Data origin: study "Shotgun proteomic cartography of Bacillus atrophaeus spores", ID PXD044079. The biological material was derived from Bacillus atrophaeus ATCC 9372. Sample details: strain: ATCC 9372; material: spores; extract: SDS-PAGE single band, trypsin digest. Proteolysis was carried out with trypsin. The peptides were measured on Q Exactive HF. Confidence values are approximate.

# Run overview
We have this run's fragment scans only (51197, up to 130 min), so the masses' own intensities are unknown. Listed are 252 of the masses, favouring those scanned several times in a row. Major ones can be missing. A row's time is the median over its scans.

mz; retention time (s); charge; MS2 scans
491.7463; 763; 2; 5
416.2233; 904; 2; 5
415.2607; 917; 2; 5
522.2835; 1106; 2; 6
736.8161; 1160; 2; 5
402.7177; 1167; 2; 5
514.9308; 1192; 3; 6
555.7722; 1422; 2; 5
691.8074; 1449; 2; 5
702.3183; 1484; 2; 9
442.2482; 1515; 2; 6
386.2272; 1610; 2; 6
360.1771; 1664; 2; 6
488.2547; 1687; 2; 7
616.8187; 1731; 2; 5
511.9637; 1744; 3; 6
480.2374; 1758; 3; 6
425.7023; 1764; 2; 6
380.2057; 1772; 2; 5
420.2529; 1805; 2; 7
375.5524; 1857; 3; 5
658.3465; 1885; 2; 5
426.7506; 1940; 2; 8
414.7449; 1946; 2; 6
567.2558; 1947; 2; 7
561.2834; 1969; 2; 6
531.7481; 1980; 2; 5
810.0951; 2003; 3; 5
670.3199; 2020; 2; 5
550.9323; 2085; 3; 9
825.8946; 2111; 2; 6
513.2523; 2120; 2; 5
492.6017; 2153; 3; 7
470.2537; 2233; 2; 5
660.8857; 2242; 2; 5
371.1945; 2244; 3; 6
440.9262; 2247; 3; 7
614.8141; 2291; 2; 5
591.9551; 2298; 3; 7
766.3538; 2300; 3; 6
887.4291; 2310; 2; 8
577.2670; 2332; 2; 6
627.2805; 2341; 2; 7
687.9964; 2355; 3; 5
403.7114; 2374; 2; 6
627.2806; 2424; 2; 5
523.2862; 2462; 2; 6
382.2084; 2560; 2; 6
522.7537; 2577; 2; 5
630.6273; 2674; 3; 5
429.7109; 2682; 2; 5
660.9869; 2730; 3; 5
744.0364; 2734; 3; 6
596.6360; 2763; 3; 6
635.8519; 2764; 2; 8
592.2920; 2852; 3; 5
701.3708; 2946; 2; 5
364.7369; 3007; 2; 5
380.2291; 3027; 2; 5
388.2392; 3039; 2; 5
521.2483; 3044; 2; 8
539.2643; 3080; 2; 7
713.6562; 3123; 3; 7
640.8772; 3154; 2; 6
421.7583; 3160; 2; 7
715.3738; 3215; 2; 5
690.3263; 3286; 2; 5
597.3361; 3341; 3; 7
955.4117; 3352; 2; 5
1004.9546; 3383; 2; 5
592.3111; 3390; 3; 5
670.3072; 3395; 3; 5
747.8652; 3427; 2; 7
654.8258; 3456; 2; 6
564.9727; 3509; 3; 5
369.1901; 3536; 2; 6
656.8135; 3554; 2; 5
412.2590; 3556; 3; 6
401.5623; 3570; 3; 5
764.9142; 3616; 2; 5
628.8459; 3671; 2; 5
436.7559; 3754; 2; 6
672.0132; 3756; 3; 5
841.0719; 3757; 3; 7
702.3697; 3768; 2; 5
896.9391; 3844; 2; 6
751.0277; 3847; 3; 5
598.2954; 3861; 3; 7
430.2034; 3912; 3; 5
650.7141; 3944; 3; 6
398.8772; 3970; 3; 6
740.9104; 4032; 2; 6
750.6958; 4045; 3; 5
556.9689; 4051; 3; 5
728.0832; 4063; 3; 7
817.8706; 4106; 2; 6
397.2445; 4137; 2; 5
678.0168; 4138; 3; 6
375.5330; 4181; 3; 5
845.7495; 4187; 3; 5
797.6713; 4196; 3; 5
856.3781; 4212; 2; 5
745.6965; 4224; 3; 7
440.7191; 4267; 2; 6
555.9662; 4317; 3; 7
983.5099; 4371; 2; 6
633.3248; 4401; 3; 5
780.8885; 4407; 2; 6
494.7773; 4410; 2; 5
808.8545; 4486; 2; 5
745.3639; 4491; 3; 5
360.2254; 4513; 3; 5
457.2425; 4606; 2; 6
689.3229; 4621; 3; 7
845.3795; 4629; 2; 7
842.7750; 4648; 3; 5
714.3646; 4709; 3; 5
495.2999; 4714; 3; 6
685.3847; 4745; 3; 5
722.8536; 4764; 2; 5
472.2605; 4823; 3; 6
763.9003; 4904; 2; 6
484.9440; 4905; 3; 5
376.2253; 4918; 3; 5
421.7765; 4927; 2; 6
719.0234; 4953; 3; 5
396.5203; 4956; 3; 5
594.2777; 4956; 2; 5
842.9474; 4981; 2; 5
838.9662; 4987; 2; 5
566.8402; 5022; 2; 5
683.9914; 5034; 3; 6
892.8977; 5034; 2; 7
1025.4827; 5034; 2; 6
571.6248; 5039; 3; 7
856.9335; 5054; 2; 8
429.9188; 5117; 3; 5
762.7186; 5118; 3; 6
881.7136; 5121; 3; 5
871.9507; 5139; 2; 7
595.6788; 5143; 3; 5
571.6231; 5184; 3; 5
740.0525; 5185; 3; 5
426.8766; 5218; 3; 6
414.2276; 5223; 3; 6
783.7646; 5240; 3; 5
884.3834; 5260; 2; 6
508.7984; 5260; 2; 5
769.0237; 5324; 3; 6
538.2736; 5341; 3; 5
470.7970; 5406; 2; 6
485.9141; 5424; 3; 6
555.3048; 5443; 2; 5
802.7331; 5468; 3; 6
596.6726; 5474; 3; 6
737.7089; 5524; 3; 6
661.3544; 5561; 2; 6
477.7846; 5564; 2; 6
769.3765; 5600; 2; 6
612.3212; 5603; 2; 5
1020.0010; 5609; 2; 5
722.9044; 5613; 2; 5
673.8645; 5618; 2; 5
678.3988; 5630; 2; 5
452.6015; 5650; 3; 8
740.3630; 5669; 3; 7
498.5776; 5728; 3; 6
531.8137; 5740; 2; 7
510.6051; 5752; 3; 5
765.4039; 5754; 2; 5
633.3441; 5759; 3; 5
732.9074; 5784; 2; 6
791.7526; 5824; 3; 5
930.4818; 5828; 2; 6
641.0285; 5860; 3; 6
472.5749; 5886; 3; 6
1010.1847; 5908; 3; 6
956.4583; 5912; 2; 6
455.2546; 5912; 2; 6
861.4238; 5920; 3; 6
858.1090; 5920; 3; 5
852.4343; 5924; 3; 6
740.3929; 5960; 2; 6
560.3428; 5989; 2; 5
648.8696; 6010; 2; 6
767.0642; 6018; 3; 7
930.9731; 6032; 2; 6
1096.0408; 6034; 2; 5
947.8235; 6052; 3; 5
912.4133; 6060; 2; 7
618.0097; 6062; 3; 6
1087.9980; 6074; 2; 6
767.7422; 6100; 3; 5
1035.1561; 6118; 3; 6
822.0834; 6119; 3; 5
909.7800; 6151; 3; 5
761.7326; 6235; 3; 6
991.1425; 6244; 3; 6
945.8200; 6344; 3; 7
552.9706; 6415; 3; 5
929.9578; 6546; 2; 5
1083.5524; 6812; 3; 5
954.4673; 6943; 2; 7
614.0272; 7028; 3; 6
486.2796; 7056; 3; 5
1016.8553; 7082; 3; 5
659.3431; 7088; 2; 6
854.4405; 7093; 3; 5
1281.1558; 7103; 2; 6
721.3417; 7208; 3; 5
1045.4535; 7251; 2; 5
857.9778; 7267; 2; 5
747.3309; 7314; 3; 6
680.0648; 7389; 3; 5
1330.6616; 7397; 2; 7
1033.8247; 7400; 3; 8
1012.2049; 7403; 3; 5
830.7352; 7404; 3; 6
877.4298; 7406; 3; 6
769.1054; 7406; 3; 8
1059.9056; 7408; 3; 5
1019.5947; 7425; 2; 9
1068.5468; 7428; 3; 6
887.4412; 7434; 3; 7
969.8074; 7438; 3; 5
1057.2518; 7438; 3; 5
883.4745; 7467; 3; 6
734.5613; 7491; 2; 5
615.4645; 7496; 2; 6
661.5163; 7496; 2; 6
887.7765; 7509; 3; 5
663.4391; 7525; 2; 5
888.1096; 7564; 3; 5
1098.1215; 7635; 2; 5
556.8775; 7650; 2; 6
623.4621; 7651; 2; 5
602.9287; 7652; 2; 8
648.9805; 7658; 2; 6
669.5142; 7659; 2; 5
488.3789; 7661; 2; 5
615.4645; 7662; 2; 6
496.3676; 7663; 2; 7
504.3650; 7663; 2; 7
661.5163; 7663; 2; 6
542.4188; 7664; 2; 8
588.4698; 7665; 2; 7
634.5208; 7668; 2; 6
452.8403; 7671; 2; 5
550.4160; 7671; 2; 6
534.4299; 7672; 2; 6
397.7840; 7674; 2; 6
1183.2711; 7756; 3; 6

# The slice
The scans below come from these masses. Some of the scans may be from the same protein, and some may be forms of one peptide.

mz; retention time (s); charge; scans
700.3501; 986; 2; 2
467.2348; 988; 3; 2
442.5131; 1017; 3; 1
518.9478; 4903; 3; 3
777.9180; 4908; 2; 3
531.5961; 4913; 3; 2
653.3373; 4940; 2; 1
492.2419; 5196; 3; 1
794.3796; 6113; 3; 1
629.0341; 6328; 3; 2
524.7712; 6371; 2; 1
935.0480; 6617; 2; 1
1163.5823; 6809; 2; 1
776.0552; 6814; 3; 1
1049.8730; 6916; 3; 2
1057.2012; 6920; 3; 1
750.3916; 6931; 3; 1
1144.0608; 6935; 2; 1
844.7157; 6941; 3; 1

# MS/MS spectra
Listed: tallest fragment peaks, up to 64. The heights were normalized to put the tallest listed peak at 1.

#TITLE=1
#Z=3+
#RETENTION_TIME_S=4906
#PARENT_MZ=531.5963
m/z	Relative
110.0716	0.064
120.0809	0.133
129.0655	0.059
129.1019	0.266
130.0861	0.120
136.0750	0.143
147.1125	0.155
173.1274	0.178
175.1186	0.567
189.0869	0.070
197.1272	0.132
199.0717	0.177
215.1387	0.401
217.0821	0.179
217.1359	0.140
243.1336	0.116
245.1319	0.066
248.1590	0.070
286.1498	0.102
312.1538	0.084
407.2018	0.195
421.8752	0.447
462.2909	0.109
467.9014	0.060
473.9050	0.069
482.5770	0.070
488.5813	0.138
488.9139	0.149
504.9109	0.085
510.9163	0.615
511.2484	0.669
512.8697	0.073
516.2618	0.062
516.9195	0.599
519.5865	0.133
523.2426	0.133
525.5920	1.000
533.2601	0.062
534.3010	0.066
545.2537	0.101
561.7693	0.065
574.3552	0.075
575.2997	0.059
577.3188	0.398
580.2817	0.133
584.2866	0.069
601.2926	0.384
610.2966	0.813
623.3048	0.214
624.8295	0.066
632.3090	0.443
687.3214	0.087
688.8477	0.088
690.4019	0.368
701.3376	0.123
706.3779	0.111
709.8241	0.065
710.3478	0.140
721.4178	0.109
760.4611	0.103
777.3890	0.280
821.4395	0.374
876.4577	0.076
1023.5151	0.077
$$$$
Suggested sequence: ESIPTIAHGVVFER with a calcium ion in place of two protons (+37.947 Da) (unlocalised) (0.40)
Annotation:
175.1186: y1 +R
687.3214: y5
533.2601: y9(2+)
632.3090: y11(2+) +PT
421.8752: y11(3+)
688.8477: y12(2+) +I
488.5813: y13(3+) +S
217.0821: b2 +ES
709.8241: b13(2+)
623.3048: y11-H2O(2+)
199.0717: b2-H2O
312.1538: b3-H2O
189.0869: a2
525.5920: p-H2O(3+)
110.0716: H immonium
120.0809: F immonium
488.9139: y13(3+) isotope

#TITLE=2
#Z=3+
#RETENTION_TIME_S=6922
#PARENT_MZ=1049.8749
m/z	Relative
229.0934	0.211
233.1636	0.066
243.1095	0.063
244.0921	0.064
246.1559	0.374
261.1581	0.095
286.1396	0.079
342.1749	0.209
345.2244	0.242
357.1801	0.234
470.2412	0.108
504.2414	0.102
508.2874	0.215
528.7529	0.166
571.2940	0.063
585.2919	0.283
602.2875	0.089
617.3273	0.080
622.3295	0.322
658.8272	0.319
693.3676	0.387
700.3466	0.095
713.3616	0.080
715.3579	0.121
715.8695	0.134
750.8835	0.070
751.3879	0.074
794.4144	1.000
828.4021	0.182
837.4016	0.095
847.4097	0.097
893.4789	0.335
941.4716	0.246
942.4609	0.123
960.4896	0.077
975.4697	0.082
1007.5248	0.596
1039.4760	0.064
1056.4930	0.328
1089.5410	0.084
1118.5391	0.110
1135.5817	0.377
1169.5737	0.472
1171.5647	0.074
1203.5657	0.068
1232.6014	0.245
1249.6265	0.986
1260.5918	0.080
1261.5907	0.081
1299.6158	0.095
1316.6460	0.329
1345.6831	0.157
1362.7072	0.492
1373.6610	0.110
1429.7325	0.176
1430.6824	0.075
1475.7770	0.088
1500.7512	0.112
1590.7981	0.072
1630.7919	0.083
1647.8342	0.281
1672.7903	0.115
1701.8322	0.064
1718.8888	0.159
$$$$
Suggested sequence: NNLQKDDIDLFLAGDLLNQNVTANYVAR (0.99)
Annotation:
246.1559: y2 +AR
345.2244: y3 +V
508.2874: y4 +Y
622.3295: y5 +N
693.3676: y6 +A
794.4144: y7 +T
893.4789: y8 +V
1007.5248: y9 +N
1135.5817: y10 +Q
1249.6265: y11 +N
1362.7072: y12 +L
1475.7770: y13 +L
1590.7981: y14 +D
1647.8342: y15 +G
1718.8888: y16 +A
229.0934: b2 +NN
342.1749: b3 +L
470.2412: b4 +Q
713.3616: b6 +KD
357.1801: b6(2+)
941.4716: b8 +DI
1056.4930: b9 +D
528.7529: b9(2+)
1169.5737: b10 +L
585.2919: b10(2+)
1316.6460: b11 +F
658.8272: b11(2+)
1429.7325: b12 +L
715.3579: b12(2+)
1500.7512: b13 +A
750.8835: b13(2+)
1672.7903: b15 +GD
1118.5391: y10-NH3
1232.6014: y11-NH3
1345.6831: y12-NH3
1630.7919: y15-NH3
1701.8322: y16-NH3
1039.4760: b9-NH3
1299.6158: b11-NH3
828.4021: b15-NH3(2+)
233.1636: internal-LF-CO
243.1095: internal-NQ
244.0921: internal-AGD
261.1581: internal-LF
286.1396: internal-GDL
751.3879: b13(2+) isotope

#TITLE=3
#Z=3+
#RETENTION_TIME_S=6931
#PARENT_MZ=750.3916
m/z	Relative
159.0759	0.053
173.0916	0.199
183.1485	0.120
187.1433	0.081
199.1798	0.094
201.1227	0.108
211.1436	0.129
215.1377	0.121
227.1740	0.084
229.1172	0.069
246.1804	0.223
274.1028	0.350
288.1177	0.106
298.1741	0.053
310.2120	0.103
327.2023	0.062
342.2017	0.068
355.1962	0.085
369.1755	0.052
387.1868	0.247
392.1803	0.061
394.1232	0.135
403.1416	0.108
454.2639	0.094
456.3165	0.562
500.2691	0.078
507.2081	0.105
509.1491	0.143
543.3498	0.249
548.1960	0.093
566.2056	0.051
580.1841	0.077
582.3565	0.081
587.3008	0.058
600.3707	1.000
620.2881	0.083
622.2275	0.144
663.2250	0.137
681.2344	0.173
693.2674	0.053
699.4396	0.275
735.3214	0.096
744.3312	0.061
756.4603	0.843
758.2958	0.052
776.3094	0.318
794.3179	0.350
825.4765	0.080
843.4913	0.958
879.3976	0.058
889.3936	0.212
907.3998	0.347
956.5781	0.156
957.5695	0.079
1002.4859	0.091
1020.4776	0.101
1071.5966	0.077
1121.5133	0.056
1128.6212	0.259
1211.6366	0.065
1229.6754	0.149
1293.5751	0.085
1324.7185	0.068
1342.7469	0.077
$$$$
Suggested sequence: TADDYDLILTGDLSGVGSPIVK (0.99)
Annotation:
246.1804: y2 +VK
456.3165: y4 +PI
543.3498: y5 +S
600.3707: y6 +G
699.4396: y7 +V
756.4603: y8 +G
843.4913: y9 +S
956.5781: y10 +L
1071.5966: y11 +D
1128.6212: y12 +G
1229.6754: y13 +T
1342.7469: y14 +L
173.0916: b2 +TA
288.1177: b3 +D
403.1416: b4 +D
566.2056: b5 +Y
681.2344: b6 +D
794.3179: b7 +L
907.3998: b8 +I
1020.4776: b9 +L
1293.5751: b12 +TGD
582.3565: y6-H2O
825.4765: y9-H2O
548.1960: b5-H2O
663.2250: b6-H2O
776.3094: b7-H2O
889.3936: b8-H2O
1002.4859: b9-H2O
159.0759: internal-TG
183.1485: internal-PI-CO
187.1433: internal-LT-CO
199.1798: internal-LI-CO
201.1227: internal-LS
211.1436: internal-PI
215.1377: internal-LT
227.1740: internal-LI
229.1172: internal-DL
274.1028: internal-TGD
298.1741: internal-SPI
310.2120: internal-PIV
342.2017: internal-DLI
355.1962: internal-GSPI
387.1868: internal-LTGD
392.1803: internal-YDL
394.1232: internal-DDY
507.2081: internal-DYDL
509.1491: internal-DDYD

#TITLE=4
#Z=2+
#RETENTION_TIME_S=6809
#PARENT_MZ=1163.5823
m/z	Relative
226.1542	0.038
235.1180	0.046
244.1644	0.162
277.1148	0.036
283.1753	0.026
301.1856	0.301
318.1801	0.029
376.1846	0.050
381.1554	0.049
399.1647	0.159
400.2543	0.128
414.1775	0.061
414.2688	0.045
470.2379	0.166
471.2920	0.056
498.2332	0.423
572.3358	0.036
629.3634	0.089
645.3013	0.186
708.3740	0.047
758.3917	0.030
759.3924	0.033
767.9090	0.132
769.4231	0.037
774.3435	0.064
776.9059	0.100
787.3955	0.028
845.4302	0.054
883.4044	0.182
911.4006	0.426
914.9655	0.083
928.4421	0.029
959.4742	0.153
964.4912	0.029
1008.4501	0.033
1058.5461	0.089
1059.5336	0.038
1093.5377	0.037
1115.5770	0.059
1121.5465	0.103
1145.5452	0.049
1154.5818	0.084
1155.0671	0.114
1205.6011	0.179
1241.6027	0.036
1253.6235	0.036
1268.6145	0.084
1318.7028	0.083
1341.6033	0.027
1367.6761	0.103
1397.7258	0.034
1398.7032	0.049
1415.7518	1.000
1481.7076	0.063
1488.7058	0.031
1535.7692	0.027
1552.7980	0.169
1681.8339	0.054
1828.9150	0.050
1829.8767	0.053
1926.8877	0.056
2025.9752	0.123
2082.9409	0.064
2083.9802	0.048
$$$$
Suggested sequence: [Gln->pyro-Glu]-QTWVFEHPIFVNSEGTAVGPK (0.99)
Annotation:
244.1644: y2 +PK
301.1856: y3 +G
400.2543: y4 +V
471.2920: y5 +A
572.3358: y6 +T
629.3634: y7 +G
758.3917: y8 +E
845.4302: y9 +S
959.4742: y10 +N
1058.5461: y11 +V
1205.6011: y12 +F
1318.7028: y13 +I
1415.7518: y14 +P
708.3740: y14(2+)
1552.7980: y15 +H
776.9059: y15(2+)
1681.8339: y16 +E
1828.9150: y17 +F
914.9655: y17(2+)
964.4912: y18(2+) +V
399.1647: b3 +[Gln->pyro-Glu]-QTW
498.2332: b4 +V
645.3013: b5 +F
774.3435: b6 +E
911.4006: b7 +H
1008.4501: b8 +P
1121.5465: b9 +I
1268.6145: b10 +F
1367.6761: b11 +V
1481.7076: b12 +N
928.4421: b16(2+)
1926.8877: b17 +A
2025.9752: b18 +V
226.1542: y2-H2O
283.1753: y3-H2O
1397.7258: y14-H2O
1398.7032: y14-NH3
1535.7692: y15-NH3
767.9090: y15-H2O(2+)
381.1554: b3-H2O
470.2379: a4
883.4044: a7
1093.5377: a9
1154.5818: p-H2O(2+)
1155.0671: p-NH3(2+)
235.1180: internal-HP
277.1148: internal-FE
376.1846: internal-VFE
414.1775: internal-FEH

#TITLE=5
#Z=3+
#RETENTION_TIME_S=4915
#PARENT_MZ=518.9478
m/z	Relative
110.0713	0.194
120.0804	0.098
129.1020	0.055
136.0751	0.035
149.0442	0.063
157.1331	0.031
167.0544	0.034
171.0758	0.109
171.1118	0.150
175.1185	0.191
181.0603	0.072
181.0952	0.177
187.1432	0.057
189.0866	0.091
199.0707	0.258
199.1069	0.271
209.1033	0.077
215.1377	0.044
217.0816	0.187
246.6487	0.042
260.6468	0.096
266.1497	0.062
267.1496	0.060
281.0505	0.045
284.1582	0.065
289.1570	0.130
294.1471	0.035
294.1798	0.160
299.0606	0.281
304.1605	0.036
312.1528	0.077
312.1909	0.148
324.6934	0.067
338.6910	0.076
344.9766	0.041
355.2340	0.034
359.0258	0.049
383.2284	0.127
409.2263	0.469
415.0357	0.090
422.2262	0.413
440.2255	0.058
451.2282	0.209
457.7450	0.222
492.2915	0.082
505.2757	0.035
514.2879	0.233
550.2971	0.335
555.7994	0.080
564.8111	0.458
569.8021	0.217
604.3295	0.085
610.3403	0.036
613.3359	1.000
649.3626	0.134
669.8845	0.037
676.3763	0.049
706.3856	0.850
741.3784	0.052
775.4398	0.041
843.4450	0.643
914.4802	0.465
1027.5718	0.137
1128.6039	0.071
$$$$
Suggested sequence: ESIPTIAHGVVFER (0.99)
Annotation:
175.1185: y1 +R
304.1605: y2 +E
451.2282: y3 +F
550.2971: y4 +V
649.3626: y5 +V
706.3856: y6 +G
843.4450: y7 +H
422.2262: y7(2+)
914.4802: y8 +A
457.7450: y8(2+)
1027.5718: y9 +I
514.2879: y9(2+)
1128.6039: y10 +T
564.8111: y10(2+)
613.3359: y11(2+) +P
409.2263: y11(3+)
669.8845: y12(2+) +I
217.0816: b2 +ES
555.7994: y10-H2O(2+)
604.3295: y11-H2O(2+)
199.0707: b2-H2O
312.1528: b3-H2O
189.0866: a2
171.1118: internal-PT-CO
181.0952: internal-PT-H2O
187.1432: internal-TI-CO
199.1069: internal-PT
209.1033: internal-AH
215.1377: internal-TI
294.1798: internal-IPT-H2O
312.1909: internal-IPT
383.2284: internal-PTIA
110.0713: H immonium
120.0804: F immonium

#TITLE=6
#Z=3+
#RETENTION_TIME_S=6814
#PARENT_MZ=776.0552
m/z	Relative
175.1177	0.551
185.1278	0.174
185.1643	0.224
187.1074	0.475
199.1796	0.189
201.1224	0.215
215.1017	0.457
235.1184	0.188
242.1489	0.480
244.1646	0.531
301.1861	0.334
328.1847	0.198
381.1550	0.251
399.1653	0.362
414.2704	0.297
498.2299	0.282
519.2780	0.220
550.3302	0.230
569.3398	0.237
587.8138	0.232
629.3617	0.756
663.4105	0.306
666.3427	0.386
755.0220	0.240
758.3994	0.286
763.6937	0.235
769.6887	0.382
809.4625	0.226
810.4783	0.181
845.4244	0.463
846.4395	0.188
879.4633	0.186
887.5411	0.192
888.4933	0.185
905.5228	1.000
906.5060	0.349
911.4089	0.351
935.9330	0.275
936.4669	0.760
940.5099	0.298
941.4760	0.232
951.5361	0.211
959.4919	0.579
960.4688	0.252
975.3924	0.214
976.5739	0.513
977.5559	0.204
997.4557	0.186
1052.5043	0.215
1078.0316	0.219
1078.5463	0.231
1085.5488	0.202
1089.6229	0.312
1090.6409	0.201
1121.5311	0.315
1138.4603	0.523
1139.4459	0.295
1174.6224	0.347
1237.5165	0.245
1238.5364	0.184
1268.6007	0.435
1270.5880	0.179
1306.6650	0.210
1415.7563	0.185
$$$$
Same neutral mass as scan 4, in a different charge state and at about the same time. Shared peaks include scan 4's b10, y2, y3, y7, y8, y9, y10 and y14.
Suggested sequence: [Gln->pyro-Glu]-QTWVFEHPIFVNSEGTAVGPK (0.99)
Annotation:
244.1646: y2 +PK
301.1861: y3 +G
629.3617: y7
758.3994: y8 +E
845.4244: y9 +S
959.4919: y10 +N
1415.7563: y14
399.1653: b3 +[Gln->pyro-Glu]-QTW
498.2299: b4 +V
911.4089: b7 +FEH
1121.5311: b9 +PI
1268.6007: b10 +F
941.4760: y10-H2O
381.1550: b3-H2O

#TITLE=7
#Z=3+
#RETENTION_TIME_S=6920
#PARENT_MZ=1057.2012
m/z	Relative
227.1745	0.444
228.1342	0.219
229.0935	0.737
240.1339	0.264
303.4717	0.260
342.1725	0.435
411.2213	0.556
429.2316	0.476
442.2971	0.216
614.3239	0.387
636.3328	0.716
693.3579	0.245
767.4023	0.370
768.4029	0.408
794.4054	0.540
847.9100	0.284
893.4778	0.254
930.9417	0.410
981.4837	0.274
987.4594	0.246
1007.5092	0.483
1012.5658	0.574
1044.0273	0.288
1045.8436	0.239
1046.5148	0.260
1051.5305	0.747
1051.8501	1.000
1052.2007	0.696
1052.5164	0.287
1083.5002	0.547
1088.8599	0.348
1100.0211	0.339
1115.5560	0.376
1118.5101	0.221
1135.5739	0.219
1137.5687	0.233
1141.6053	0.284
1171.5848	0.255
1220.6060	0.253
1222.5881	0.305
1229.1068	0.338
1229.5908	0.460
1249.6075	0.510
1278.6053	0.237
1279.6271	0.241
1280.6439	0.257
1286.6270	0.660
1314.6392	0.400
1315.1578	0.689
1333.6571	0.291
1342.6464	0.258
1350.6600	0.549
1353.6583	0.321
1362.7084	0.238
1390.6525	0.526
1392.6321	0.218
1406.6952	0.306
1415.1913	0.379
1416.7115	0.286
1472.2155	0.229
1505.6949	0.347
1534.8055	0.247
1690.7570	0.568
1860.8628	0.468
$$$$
Suggested sequence: NNLQKDDIDLFLAGDLLNQNVTANYVAR with a sodium ion in place of a proton (+21.982 Da); the site is not settled (0.40)
Annotation:
693.3579: y6
794.4054: y7 +T
893.4778: y8 +V
1007.5092: y9 +N
1135.5739: y10 +Q
1249.6075: y11 +N
1362.7084: y12 +L
1171.5848: y21(2+)
1229.1068: y22(2+) +D
1286.6270: y23(2+) +D
1350.6600: y24(2+) +K
229.0935: b2 +NN
342.1725: b3 +L
847.9100: b15(2+)
981.4837: y18-NH3(2+)
1220.6060: y22-NH3(2+)
1505.6949: b13-NH3
1051.5305: p-NH3(3+)

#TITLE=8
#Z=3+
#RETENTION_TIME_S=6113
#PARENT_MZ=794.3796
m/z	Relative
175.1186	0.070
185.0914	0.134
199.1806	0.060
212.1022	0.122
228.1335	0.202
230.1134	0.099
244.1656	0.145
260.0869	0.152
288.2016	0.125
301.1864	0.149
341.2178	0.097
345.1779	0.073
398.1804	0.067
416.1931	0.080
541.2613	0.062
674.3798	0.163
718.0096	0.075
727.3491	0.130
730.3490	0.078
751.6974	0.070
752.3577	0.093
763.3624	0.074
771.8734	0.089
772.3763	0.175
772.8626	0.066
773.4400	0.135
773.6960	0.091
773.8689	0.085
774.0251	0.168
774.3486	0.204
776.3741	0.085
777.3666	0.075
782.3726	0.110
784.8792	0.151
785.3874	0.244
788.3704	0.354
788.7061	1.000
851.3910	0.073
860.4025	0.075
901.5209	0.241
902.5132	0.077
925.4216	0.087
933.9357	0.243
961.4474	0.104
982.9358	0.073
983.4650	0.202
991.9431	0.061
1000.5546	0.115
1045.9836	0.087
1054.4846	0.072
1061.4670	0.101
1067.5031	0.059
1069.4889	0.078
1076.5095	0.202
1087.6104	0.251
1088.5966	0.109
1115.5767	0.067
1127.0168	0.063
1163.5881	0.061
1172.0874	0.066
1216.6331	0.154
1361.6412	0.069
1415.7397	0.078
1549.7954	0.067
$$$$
Suggested sequence: QTWVFEHPIFVNSEGTAVGPK with a calcium ion in place of two protons (+37.947 Da) (unlocalised) (0.40)
Annotation:
244.1656: y2 +PK
301.1864: y3 +G
727.3491: y14(2+)
860.4025: y16(2+) +EH
933.9357: y17(2+) +F
983.4650: y18(2+) +V
1076.5095: y19(2+) +W
718.0096: y19(3+)
230.1134: b2 +QT
416.1931: b3 +W
1069.4889: b19(2+)
851.3910: y16-H2O(2+)
925.4216: y17-NH3(2+)
1067.5031: y19-H2O(2+)
212.1022: b2-H2O
398.1804: b3-H2O
774.3486: b6-NH3
784.8792: b13-NH3(2+)
982.9358: b17-NH3(2+)
788.3704: p-H2O(3+)
788.7061: p-NH3(3+)
228.1335: internal-AVG
785.3874: b13-NH3(2+) isotope

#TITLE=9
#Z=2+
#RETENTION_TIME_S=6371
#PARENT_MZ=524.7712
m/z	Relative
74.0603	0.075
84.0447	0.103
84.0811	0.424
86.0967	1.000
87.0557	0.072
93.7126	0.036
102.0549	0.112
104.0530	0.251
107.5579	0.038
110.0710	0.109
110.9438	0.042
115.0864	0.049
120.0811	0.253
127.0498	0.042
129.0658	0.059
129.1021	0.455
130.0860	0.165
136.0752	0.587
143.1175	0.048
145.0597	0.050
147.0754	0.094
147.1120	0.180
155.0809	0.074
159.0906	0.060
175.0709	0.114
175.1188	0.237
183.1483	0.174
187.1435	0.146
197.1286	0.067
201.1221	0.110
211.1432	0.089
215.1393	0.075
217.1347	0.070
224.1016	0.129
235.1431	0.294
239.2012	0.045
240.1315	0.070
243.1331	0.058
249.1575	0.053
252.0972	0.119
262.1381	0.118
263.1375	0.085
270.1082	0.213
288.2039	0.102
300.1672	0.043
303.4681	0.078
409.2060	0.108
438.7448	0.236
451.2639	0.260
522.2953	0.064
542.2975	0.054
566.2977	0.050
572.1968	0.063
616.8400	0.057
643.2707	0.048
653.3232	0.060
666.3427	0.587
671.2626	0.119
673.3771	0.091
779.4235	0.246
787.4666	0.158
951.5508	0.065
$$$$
Suggested sequence: DGPLGSLFDK (0.99)
Annotation:
147.1120: y1 +K
262.1381: y2 +D
409.2060: y3 +F
522.2953: y4 +L
666.3427: y6 +GS
779.4235: y7 +L
438.7448: y8(2+) +P
270.1082: b3 +DGP
129.1021: y1-H2O
130.0860: y1-NH3
252.0972: b3-H2O
145.0597: a2
84.0811: K-NH3 immonium
86.0967: L/I immonium
120.0811: F immonium

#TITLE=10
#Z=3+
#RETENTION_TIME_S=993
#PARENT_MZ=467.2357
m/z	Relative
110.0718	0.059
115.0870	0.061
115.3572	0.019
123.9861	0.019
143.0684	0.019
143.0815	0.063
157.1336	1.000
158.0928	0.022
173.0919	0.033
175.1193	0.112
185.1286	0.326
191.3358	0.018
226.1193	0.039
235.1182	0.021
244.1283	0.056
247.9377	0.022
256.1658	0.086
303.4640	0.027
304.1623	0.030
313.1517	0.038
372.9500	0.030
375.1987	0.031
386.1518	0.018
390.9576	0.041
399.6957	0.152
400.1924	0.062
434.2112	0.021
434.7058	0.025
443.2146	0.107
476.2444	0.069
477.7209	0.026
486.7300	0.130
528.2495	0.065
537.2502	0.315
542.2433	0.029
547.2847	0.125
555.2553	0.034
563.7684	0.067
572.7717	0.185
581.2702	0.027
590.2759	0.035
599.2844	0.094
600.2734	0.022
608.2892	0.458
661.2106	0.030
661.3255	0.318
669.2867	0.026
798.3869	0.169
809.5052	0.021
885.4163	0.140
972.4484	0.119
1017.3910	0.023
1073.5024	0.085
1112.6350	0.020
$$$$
Suggested sequence: AIAATSSHNATAER (0.99)
Annotation:
175.1193: y1 +R
304.1623: y2 +E
375.1987: y3 +A
476.2444: y4 +T
547.2847: y5 +A
661.3255: y6 +N
798.3869: y7 +H
399.6957: y7(2+)
885.4163: y8 +S
443.2146: y8(2+)
972.4484: y9 +S
486.7300: y9(2+)
1073.5024: y10 +T
537.2502: y10(2+)
572.7717: y11(2+) +A
608.2892: y12(2+) +A
185.1286: b2 +AI
256.1658: b3 +A
158.0928: y1-NH3
434.2112: y8-H2O(2+)
477.7209: y9-H2O(2+)
528.2495: y10-H2O(2+)
563.7684: y11-H2O(2+)
599.2844: y12-H2O(2+)
157.1336: a2
115.0870: internal-AA-CO
143.0815: internal-AA
173.0919: internal-AT
226.1193: internal-AAT-H2O
244.1283: internal-AAT
110.0718: H immonium

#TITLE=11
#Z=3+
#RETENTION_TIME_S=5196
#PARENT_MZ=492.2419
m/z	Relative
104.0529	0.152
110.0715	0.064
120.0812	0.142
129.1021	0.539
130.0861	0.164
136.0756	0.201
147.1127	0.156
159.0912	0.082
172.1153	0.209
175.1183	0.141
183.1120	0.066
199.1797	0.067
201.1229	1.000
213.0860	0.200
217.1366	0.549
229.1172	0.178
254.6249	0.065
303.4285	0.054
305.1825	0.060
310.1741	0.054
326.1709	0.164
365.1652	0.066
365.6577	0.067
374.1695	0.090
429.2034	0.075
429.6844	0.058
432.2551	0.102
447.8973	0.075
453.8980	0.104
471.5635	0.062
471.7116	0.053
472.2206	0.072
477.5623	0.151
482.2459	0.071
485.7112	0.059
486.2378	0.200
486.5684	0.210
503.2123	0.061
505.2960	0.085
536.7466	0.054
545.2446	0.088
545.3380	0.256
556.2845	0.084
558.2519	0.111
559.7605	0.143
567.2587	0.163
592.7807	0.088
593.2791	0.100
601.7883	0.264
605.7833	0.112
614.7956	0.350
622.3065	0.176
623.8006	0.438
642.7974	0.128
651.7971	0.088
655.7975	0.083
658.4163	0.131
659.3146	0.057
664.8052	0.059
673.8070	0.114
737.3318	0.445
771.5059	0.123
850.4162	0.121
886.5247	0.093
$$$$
Suggested sequence: DLLKEEGFSLGTK and a calcium ion in place of two protons (+37.947 Da), position not fixed by the fragments (0.90)
Annotation:
147.1127: y1 +K
305.1825: y3 +GT
505.2960: y5 +SL
503.2123: y9(2+)
567.2587: y10(2+) +K
623.8006: y11(2+) +L
453.8980: y12(3+) +L
229.1172: b2 +DL
485.7112: b8(2+)
664.8052: b12(2+)
129.1021: y1-H2O
130.0861: y1-NH3
558.2519: y10-H2O(2+)
614.7956: y11-H2O(2+)
655.7975: b12-H2O(2+)
201.1229: a2
486.2378: p-H2O(3+)
486.5684: p-NH3(3+)
120.0812: F immonium

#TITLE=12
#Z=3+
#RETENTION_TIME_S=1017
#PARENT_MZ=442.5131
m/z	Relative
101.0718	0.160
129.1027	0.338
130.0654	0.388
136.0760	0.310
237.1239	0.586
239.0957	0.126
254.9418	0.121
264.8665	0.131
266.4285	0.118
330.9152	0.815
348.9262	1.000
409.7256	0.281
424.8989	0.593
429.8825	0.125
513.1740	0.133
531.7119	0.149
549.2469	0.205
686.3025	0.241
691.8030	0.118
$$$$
Suggested sequence: TYDEMHC[Carbamidomethyl]NQK (0.60)
Annotation:
549.2469: y4
686.3025: y5 +H
129.1027: y1-H2O
237.1239: a2
513.1740: internal-DEMH
101.0718: Q immonium
136.0760: Y immonium

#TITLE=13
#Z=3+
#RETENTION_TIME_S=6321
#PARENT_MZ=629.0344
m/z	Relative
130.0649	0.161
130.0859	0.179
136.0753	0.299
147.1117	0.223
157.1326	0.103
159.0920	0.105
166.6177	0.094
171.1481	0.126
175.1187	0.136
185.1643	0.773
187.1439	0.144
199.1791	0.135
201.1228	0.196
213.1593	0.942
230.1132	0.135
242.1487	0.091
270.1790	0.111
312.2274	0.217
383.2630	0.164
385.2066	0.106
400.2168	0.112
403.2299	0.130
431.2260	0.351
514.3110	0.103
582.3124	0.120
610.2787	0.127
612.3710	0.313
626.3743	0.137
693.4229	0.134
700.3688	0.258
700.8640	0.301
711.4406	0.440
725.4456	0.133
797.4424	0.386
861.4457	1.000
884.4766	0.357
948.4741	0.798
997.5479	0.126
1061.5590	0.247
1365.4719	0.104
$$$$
Suggested sequence: VLVVATGALLSPTM[Oxidation]IQQK (0.90)
Annotation:
147.1117: y1 +K
403.2299: y3 +QQ
861.4457: y7
431.2260: y7(2+)
948.4741: y8 +S
1061.5590: y9 +L
213.1593: b2 +VL
312.2274: b3 +V
711.4406: b8
130.0859: y1-NH3
797.4424: y7-CH4SO
884.4766: y8-CH4SO
693.4229: b8-H2O
185.1643: a2
201.1228: internal-LS
230.1132: internal-ATG
242.1487: internal-IQ
270.1790: internal-VVA
383.2630: internal-LVVA

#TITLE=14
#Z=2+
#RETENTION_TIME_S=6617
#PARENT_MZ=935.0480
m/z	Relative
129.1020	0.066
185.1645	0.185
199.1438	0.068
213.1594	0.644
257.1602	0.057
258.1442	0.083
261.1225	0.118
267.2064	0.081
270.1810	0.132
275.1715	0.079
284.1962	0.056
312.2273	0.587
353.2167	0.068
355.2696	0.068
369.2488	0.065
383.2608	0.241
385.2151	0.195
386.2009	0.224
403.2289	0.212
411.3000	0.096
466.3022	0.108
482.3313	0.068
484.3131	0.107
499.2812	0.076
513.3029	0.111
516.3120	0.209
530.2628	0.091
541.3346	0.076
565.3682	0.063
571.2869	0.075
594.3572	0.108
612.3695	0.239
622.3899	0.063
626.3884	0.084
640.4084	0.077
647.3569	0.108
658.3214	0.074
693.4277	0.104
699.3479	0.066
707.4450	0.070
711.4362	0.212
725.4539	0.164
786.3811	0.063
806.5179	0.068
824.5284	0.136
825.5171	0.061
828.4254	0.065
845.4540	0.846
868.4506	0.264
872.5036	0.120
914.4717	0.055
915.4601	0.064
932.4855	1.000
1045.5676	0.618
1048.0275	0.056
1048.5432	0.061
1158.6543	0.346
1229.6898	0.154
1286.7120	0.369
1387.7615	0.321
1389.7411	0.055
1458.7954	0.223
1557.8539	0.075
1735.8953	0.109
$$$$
Relative to scan 13, the neutral mass is about 16.00 Da lighter. Shared peaks include that scan's b2, b3, b8 and y3. Shifted by that mass: that scan's y7 to 845.4540, y8 to 932.4855, y9 to 1045.5676.
Suggested sequence: VLVVATGALLSPTMIQQK (0.99)
Annotation:
275.1715: y2 +QK
403.2289: y3 +Q
516.3120: y4 +I
647.3569: y5 +M
845.4540: y7 +PT
932.4855: y8 +S
1045.5676: y9 +L
1158.6543: y10 +L
1229.6898: y11 +A
1286.7120: y12 +G
1387.7615: y13 +T
1458.7954: y14 +A
1557.8539: y15 +V
213.1594: b2 +VL
312.2273: b3 +V
411.3000: b4 +V
482.3313: b5 +A
640.4084: b7 +TG
711.4362: b8 +A
824.5284: b9 +L
129.1020: y1-H2O
257.1602: y2-H2O
258.1442: y2-NH3
386.2009: y3-NH3
499.2812: y4-NH3
828.4254: y7-NH3
914.4717: y8-H2O
915.4601: y8-NH3
565.3682: b6-H2O
622.3899: b7-H2O
693.4277: b8-H2O
806.5179: b9-H2O
185.1645: a2
199.1438: internal-VV
270.1810: internal-VVA
571.2869: internal-PTMIQ
699.3479: internal-PTMIQQ

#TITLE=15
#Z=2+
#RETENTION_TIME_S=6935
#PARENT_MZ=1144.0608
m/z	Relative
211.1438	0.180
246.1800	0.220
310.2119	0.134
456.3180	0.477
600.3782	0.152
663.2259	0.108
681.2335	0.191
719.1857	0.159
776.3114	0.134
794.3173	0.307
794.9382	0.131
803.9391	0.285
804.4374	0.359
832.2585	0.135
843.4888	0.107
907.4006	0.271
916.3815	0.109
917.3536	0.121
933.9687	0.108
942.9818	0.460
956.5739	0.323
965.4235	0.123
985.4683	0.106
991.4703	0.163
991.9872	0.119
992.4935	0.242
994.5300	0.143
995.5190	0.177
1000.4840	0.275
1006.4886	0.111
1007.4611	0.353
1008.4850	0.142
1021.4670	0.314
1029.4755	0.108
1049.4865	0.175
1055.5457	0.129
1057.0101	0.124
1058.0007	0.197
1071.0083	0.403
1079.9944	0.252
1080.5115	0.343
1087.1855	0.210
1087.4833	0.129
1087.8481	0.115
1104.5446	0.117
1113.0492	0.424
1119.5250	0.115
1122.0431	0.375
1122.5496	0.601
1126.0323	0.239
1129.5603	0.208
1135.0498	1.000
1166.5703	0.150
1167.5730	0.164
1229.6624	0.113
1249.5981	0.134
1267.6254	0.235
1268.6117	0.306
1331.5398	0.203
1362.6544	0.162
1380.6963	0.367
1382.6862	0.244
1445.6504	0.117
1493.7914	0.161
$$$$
Relative to scan 3, the neutral mass is about 37.95 Da heavier. Recurring here: that scan's b6, b7, b8, y2, y4, y6, y9 and y10. Moved by the same mass: scan 3's b12 to 1331.5398, y12 to 1166.5703, y13 to 1267.6254, y14 to 1380.6963.
Suggested sequence: TADDYDLILTGDLSGVGSPIVK with a potassium ion in place of a proton (+37.956 Da) (unlocalised) (0.90)
Annotation:
246.1800: y2 +VK
456.3180: y4 +PI
600.3782: y6 +GS
843.4888: y9 +SGV
956.5739: y10 +L
1166.5703: y12 +GD[Cation:K]
1267.6254: y13 +T
1380.6963: y14 +L
1493.7914: y15 +I
803.9391: y16(2+) +L
942.9818: y18(2+) +YD
1000.4840: y19(2+) +D
1058.0007: y20(2+) +D
681.2335: b6
794.3173: b7 +L
907.4006: b8 +I
1331.5398: b12
1249.5981: y13-H2O
794.9382: y16-H2O(2+)
933.9687: y18-H2O(2+)
991.9872: y19-NH3(2+)
1049.4865: y20-NH3(2+)
663.2259: b6-H2O
776.3114: b7-H2O
1135.0498: p-H2O(2+)
211.1438: internal-PI
310.2119: internal-PIV
804.4374: y16(2+) isotope
992.4935: y19-NH3(2+) isotope
1167.5730: y12 isotope

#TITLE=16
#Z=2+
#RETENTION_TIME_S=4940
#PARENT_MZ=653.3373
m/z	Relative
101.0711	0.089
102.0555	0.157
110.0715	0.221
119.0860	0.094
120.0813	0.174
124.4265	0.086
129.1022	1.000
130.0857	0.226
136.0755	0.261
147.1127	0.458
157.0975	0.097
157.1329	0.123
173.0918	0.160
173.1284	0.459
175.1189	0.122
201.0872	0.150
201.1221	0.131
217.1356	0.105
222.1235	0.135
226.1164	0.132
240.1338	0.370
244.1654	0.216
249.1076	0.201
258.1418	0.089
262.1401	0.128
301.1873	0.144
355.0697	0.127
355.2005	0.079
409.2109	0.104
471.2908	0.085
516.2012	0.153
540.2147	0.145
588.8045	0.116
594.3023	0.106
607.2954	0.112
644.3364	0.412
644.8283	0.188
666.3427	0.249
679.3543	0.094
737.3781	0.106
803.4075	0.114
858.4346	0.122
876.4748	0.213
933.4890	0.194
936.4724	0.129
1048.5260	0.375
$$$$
Compared with scan 9, the neutral mass is about 257.13 Da heavier. The peaks in common include scan 9's y1, y2, y3 and y6.
Suggested sequence: EKDGPLGSLFDK (0.99)
Annotation:
147.1127: y1 +K
262.1401: y2 +D
409.2109: y3 +F
666.3427: y6 +GSL
876.4748: y8 +PL
933.4890: y9 +G
1048.5260: y10 +D
258.1418: b2 +EK
129.1022: y1-H2O
130.0857: y1-NH3
240.1338: b2-H2O
679.3543: b7-H2O
102.0555: a1
644.3364: p-H2O(2+)
644.8283: p-NH3(2+)
120.0813: F immonium

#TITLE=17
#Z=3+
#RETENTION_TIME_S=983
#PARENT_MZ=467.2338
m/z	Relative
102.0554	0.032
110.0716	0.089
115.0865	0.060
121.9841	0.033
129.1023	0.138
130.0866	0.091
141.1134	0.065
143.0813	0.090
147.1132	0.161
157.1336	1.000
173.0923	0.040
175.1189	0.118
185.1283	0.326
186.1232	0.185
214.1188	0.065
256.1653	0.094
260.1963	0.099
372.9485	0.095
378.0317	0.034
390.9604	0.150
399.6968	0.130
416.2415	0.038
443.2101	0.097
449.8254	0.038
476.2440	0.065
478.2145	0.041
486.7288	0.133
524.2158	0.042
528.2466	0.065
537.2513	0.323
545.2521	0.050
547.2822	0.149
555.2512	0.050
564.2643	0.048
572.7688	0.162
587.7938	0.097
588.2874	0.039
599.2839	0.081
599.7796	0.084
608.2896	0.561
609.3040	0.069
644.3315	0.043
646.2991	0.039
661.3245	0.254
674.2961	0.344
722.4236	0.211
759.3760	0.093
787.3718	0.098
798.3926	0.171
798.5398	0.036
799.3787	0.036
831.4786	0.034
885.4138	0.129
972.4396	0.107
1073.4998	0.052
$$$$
Same precursor as scan 10 and at about the same time. Shared peaks include scan 10's y8, y8(2+), y9, y9(2+), y10, y10(2+), y11(2+) and y12(2+).
Suggested sequence: AIAATSSHNATAER (0.99)
Annotation:
175.1189: y1 +R
476.2440: y4 +TAE
547.2822: y5 +A
661.3245: y6 +N
798.3926: y7 +H
399.6968: y7(2+)
885.4138: y8 +S
443.2101: y8(2+)
972.4396: y9 +S
486.7288: y9(2+)
1073.4998: y10 +T
537.2513: y10(2+)
572.7688: y11(2+) +A
608.2896: y12(2+) +A
185.1283: b2 +AI
256.1653: b3 +A
478.2145: y9-NH3(2+)
528.2466: y10-H2O(2+)
564.2643: y11-NH3(2+)
599.2839: y12-H2O(2+)
599.7796: y12-NH3(2+)
157.1336: a2
115.0865: internal-AA-CO
143.0813: internal-AA
173.0923: internal-AT
102.0554: E immonium
110.0716: H immonium

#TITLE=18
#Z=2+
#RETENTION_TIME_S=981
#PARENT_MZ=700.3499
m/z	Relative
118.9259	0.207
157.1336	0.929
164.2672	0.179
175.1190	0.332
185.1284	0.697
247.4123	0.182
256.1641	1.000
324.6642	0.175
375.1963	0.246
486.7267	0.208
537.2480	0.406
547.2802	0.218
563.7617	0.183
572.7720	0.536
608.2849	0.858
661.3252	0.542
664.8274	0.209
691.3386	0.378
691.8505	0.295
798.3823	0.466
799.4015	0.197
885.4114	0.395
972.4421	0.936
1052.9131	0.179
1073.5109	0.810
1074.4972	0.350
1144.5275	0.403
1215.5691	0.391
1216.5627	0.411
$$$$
The same neutral mass as scan 10, at another charge and at about the same time. The peaks in common include that scan's y6, y7, y8, y9, y9(2+), y10(2+), y11(2+) and y12(2+).
Suggested sequence: AIAATSSHNATAER (0.99)
Annotation:
175.1190: y1 +R
375.1963: y3 +AE
547.2802: y5 +AT
661.3252: y6 +N
798.3823: y7 +H
885.4114: y8 +S
972.4421: y9 +S
486.7267: y9(2+)
537.2480: y10(2+) +T
1144.5275: y11 +A
572.7720: y11(2+)
1215.5691: y12 +A
608.2849: y12(2+)
664.8274: y13(2+) +I
185.1284: b2 +AI
256.1641: b3 +A
563.7617: y11-H2O(2+)
157.1336: a2
691.3386: p-H2O(2+)
1216.5627: y12 isotope

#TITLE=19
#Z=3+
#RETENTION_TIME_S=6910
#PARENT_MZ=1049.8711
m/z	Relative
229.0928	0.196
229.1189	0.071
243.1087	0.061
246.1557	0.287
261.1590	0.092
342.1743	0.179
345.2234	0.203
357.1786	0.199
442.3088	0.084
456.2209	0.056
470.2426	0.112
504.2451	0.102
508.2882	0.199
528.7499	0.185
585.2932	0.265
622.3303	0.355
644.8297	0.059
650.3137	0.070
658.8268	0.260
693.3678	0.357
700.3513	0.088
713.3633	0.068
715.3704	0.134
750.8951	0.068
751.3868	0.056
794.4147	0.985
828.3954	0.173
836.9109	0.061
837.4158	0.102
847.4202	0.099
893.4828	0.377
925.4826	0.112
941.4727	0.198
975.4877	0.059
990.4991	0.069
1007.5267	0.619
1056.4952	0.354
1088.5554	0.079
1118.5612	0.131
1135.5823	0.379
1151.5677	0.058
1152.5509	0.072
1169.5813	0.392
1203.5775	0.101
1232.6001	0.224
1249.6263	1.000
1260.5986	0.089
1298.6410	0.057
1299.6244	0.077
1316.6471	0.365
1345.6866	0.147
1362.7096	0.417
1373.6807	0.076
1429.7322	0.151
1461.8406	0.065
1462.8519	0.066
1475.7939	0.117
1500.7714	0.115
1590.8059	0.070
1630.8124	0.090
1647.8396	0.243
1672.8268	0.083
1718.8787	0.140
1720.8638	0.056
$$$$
Same precursor as scan 2 and at about the same time. Recurring here: scan 2's y8, y9, y10, y11, y12, y13, y15 and y16.
Suggested sequence: NNLQKDDIDLFLAGDLLNQNVTANYVAR (0.99)
Annotation:
246.1557: y2 +AR
345.2234: y3 +V
508.2882: y4 +Y
622.3303: y5 +N
693.3678: y6 +A
794.4147: y7 +T
893.4828: y8 +V
1007.5267: y9 +N
1135.5823: y10 +Q
1249.6263: y11 +N
1362.7096: y12 +L
1475.7939: y13 +L
1647.8396: y15 +GD
1718.8787: y16 +A
229.0928: b2 +NN
342.1743: b3 +L
713.3633: b6 +QKD
357.1786: b6(2+)
941.4727: b8 +DI
1056.4952: b9 +D
528.7499: b9(2+)
1169.5813: b10 +L
585.2932: b10(2+)
1316.6471: b11 +F
658.8268: b11(2+)
1429.7322: b12 +L
715.3704: b12(2+)
1500.7714: b13 +A
750.8951: b13(2+)
1672.8268: b15 +GD
836.9109: b15(2+)
990.4991: y9-NH3
1118.5612: y10-NH3
1232.6001: y11-NH3
1345.6866: y12-NH3
1630.8124: y15-NH3
1151.5677: b10-H2O
1152.5509: b10-NH3
1298.6410: b11-H2O
1299.6244: b11-NH3
650.3137: b11-NH3(2+)
229.1189: internal-DI
243.1087: internal-NQ
261.1590: internal-LF
456.2209: internal-NQNV
837.4158: b15(2+) isotope

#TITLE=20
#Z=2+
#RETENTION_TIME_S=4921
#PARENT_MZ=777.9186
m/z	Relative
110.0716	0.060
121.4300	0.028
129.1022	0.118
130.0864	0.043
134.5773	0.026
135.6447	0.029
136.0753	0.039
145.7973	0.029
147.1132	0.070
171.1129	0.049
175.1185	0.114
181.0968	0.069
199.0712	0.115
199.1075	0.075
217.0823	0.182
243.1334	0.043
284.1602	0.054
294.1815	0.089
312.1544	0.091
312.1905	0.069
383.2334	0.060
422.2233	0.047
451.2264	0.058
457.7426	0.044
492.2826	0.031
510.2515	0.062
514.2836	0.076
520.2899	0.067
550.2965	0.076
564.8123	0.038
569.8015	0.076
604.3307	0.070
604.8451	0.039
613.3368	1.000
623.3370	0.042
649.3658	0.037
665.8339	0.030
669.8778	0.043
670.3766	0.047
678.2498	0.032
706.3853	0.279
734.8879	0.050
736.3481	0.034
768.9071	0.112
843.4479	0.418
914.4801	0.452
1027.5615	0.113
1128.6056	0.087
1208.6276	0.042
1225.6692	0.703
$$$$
Same neutral mass as scan 5, in a different charge state and at about the same time. The peaks in common include scan 5's y8, y8(2+), y9, y9(2+), y10, y10(2+), y11(2+) and y12(2+).
Suggested sequence: ESIPTIAHGVVFER (0.99)
Annotation:
175.1185: y1 +R
451.2264: y3 +FE
550.2965: y4 +V
649.3658: y5 +V
706.3853: y6 +G
843.4479: y7 +H
422.2233: y7(2+)
914.4801: y8 +A
457.7426: y8(2+)
1027.5615: y9 +I
514.2836: y9(2+)
1128.6056: y10 +T
564.8123: y10(2+)
1225.6692: y11 +P
613.3368: y11(2+)
669.8778: y12(2+) +I
217.0823: b2 +ES
1208.6276: y11-NH3
604.3307: y11-H2O(2+)
199.0712: b2-H2O
312.1544: b3-H2O
510.2515: b5-H2O
623.3370: b6-H2O
768.9071: p-H2O(2+)
171.1129: internal-PT-CO
181.0968: internal-PT-H2O
199.1075: internal-PT
294.1815: internal-IPT-H2O
312.1905: internal-IPT
520.2899: internal-PTIAH
110.0716: H immonium
670.3766: y12(2+) isotope

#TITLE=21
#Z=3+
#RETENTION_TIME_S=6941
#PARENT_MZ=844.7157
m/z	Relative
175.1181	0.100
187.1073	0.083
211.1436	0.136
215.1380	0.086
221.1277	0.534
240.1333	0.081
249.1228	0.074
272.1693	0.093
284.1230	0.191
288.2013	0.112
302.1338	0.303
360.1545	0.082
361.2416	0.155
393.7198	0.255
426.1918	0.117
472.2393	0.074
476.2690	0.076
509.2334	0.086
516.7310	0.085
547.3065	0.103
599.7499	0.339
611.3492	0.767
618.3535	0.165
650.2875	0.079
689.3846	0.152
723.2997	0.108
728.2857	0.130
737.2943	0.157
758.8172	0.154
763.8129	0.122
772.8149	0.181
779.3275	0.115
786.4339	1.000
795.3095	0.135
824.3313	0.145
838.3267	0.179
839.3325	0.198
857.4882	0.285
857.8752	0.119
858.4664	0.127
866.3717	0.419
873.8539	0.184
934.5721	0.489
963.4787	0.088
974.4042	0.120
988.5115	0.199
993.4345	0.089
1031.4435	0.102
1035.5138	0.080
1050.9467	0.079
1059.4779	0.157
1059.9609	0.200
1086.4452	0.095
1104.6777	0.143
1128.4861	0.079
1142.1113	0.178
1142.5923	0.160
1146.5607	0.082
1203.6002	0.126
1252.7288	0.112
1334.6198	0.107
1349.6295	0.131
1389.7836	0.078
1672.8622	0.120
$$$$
Suggested sequence: VSDLGITDPFDMGSAMAPAAADTIK plus a calcium ion in place of two protons (+37.947 Da), site not determined (0.90)
Annotation:
361.2416: y3 +TIK
476.2690: y4 +D
547.3065: y5 +A
618.3535: y6 +A
689.3846: y7 +A
786.4339: y8 +P
393.7198: y8(2+)
988.5115: y10 +MA
1146.5607: y12 +SA
1203.6002: y13 +G
1334.6198: y14 +M
974.4042: y19(2+)
1059.4779: y21(2+) +GI
187.1073: b2 +VS
302.1338: b3 +D
472.2393: b5 +LG
839.3325: b8 +ITD[Cation:Ca]
1050.9467: y21-NH3(2+)
284.1230: b3-H2O
240.1333: internal-APA
360.1545: internal-PFD

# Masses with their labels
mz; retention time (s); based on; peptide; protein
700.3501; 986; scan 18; AIAATSSHNATAER; Stage V sporulation protein AD (A0ABM5LYG5)
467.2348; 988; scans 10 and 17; AIAATSSHNATAER; Stage V sporulation protein AD (A0ABM5LYG5)
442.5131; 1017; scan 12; TYDEMHC[Carbamidomethyl]NQK (uncertain); Stage V sporulation protein AD (A0ABM5LYG5), if the peptide is right
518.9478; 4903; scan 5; ESIPTIAHGVVFER; Stage V sporulation protein AD (A0ABM5LYG5)
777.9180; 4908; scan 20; ESIPTIAHGVVFER; Stage V sporulation protein AD (A0ABM5LYG5)
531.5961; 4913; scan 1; ESIPTIAHGVVFER, carrying a calcium ion in place of two protons (+37.947 Da) at an undetermined site (only a guess); Stage V sporulation protein AD (A0ABM5LYG5), if the peptide is right
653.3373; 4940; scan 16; EKDGPLGSLFDK; Stage V sporulation protein AD (A0ABM5LYG5)
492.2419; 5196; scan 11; DLLKEEGFSLGTK plus a calcium ion in place of two protons (+37.947 Da), site not determined; Stage V sporulation protein AD (A0ABM5LYG5)
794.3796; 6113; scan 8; QTWVFEHPIFVNSEGTAVGPK and a calcium ion in place of two protons (+37.947 Da), position not fixed by the fragments (only a guess); Stage V sporulation protein AD (A0ABM5LYG5), if the peptide is right
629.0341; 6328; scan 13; VLVVATGALLSPTM[Oxidation]IQQK; Stage V sporulation protein AD (A0ABM5LYG5)
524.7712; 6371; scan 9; DGPLGSLFDK; Stage V sporulation protein AD (A0ABM5LYG5)
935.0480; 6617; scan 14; VLVVATGALLSPTMIQQK; Stage V sporulation protein AD (A0ABM5LYG5)
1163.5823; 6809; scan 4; [Gln->pyro-Glu]-QTWVFEHPIFVNSEGTAVGPK; Stage V sporulation protein AD (A0ABM5LYG5)
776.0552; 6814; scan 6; [Gln->pyro-Glu]-QTWVFEHPIFVNSEGTAVGPK; Stage V sporulation protein AD (A0ABM5LYG5)
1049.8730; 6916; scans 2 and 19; NNLQKDDIDLFLAGDLLNQNVTANYVAR; Stage V sporulation protein AD (A0ABM5LYG5)
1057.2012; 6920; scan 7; NNLQKDDIDLFLAGDLLNQNVTANYVAR with a sodium ion in place of a proton (+21.982 Da) (unlocalised) (only a guess); Stage V sporulation protein AD (A0ABM5LYG5), if the peptide is right
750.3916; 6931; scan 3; TADDYDLILTGDLSGVGSPIVK; Stage V sporulation protein AD (A0ABM5LYG5)
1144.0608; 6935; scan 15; TADDYDLILTGDLSGVGSPIVK with a potassium ion in place of a proton (+37.956 Da); the site is not settled; Stage V sporulation protein AD (A0ABM5LYG5)
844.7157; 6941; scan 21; VSDLGITDPFDMGSAMAPAAADTIK and a calcium ion in place of two protons (+37.947 Da), position not fixed by the fragments; Stage V sporulation protein AD (A0ABM5LYG5)

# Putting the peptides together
- Scans 2, 3, 4, 5, 6, 9, 10, 11, 13, 14, 15, 16, 17, 18, 19, 20 and 21: 10 peptides of Stage V sporulation protein AD (BATR1942_09985, A0ABM5LYG5). These scans cover residues 7-39, 70-97, 132-145, 190-214, 223-257 and 302-333 of its 338 residues. Scans 1, 7, 8 and 12 may belong here too.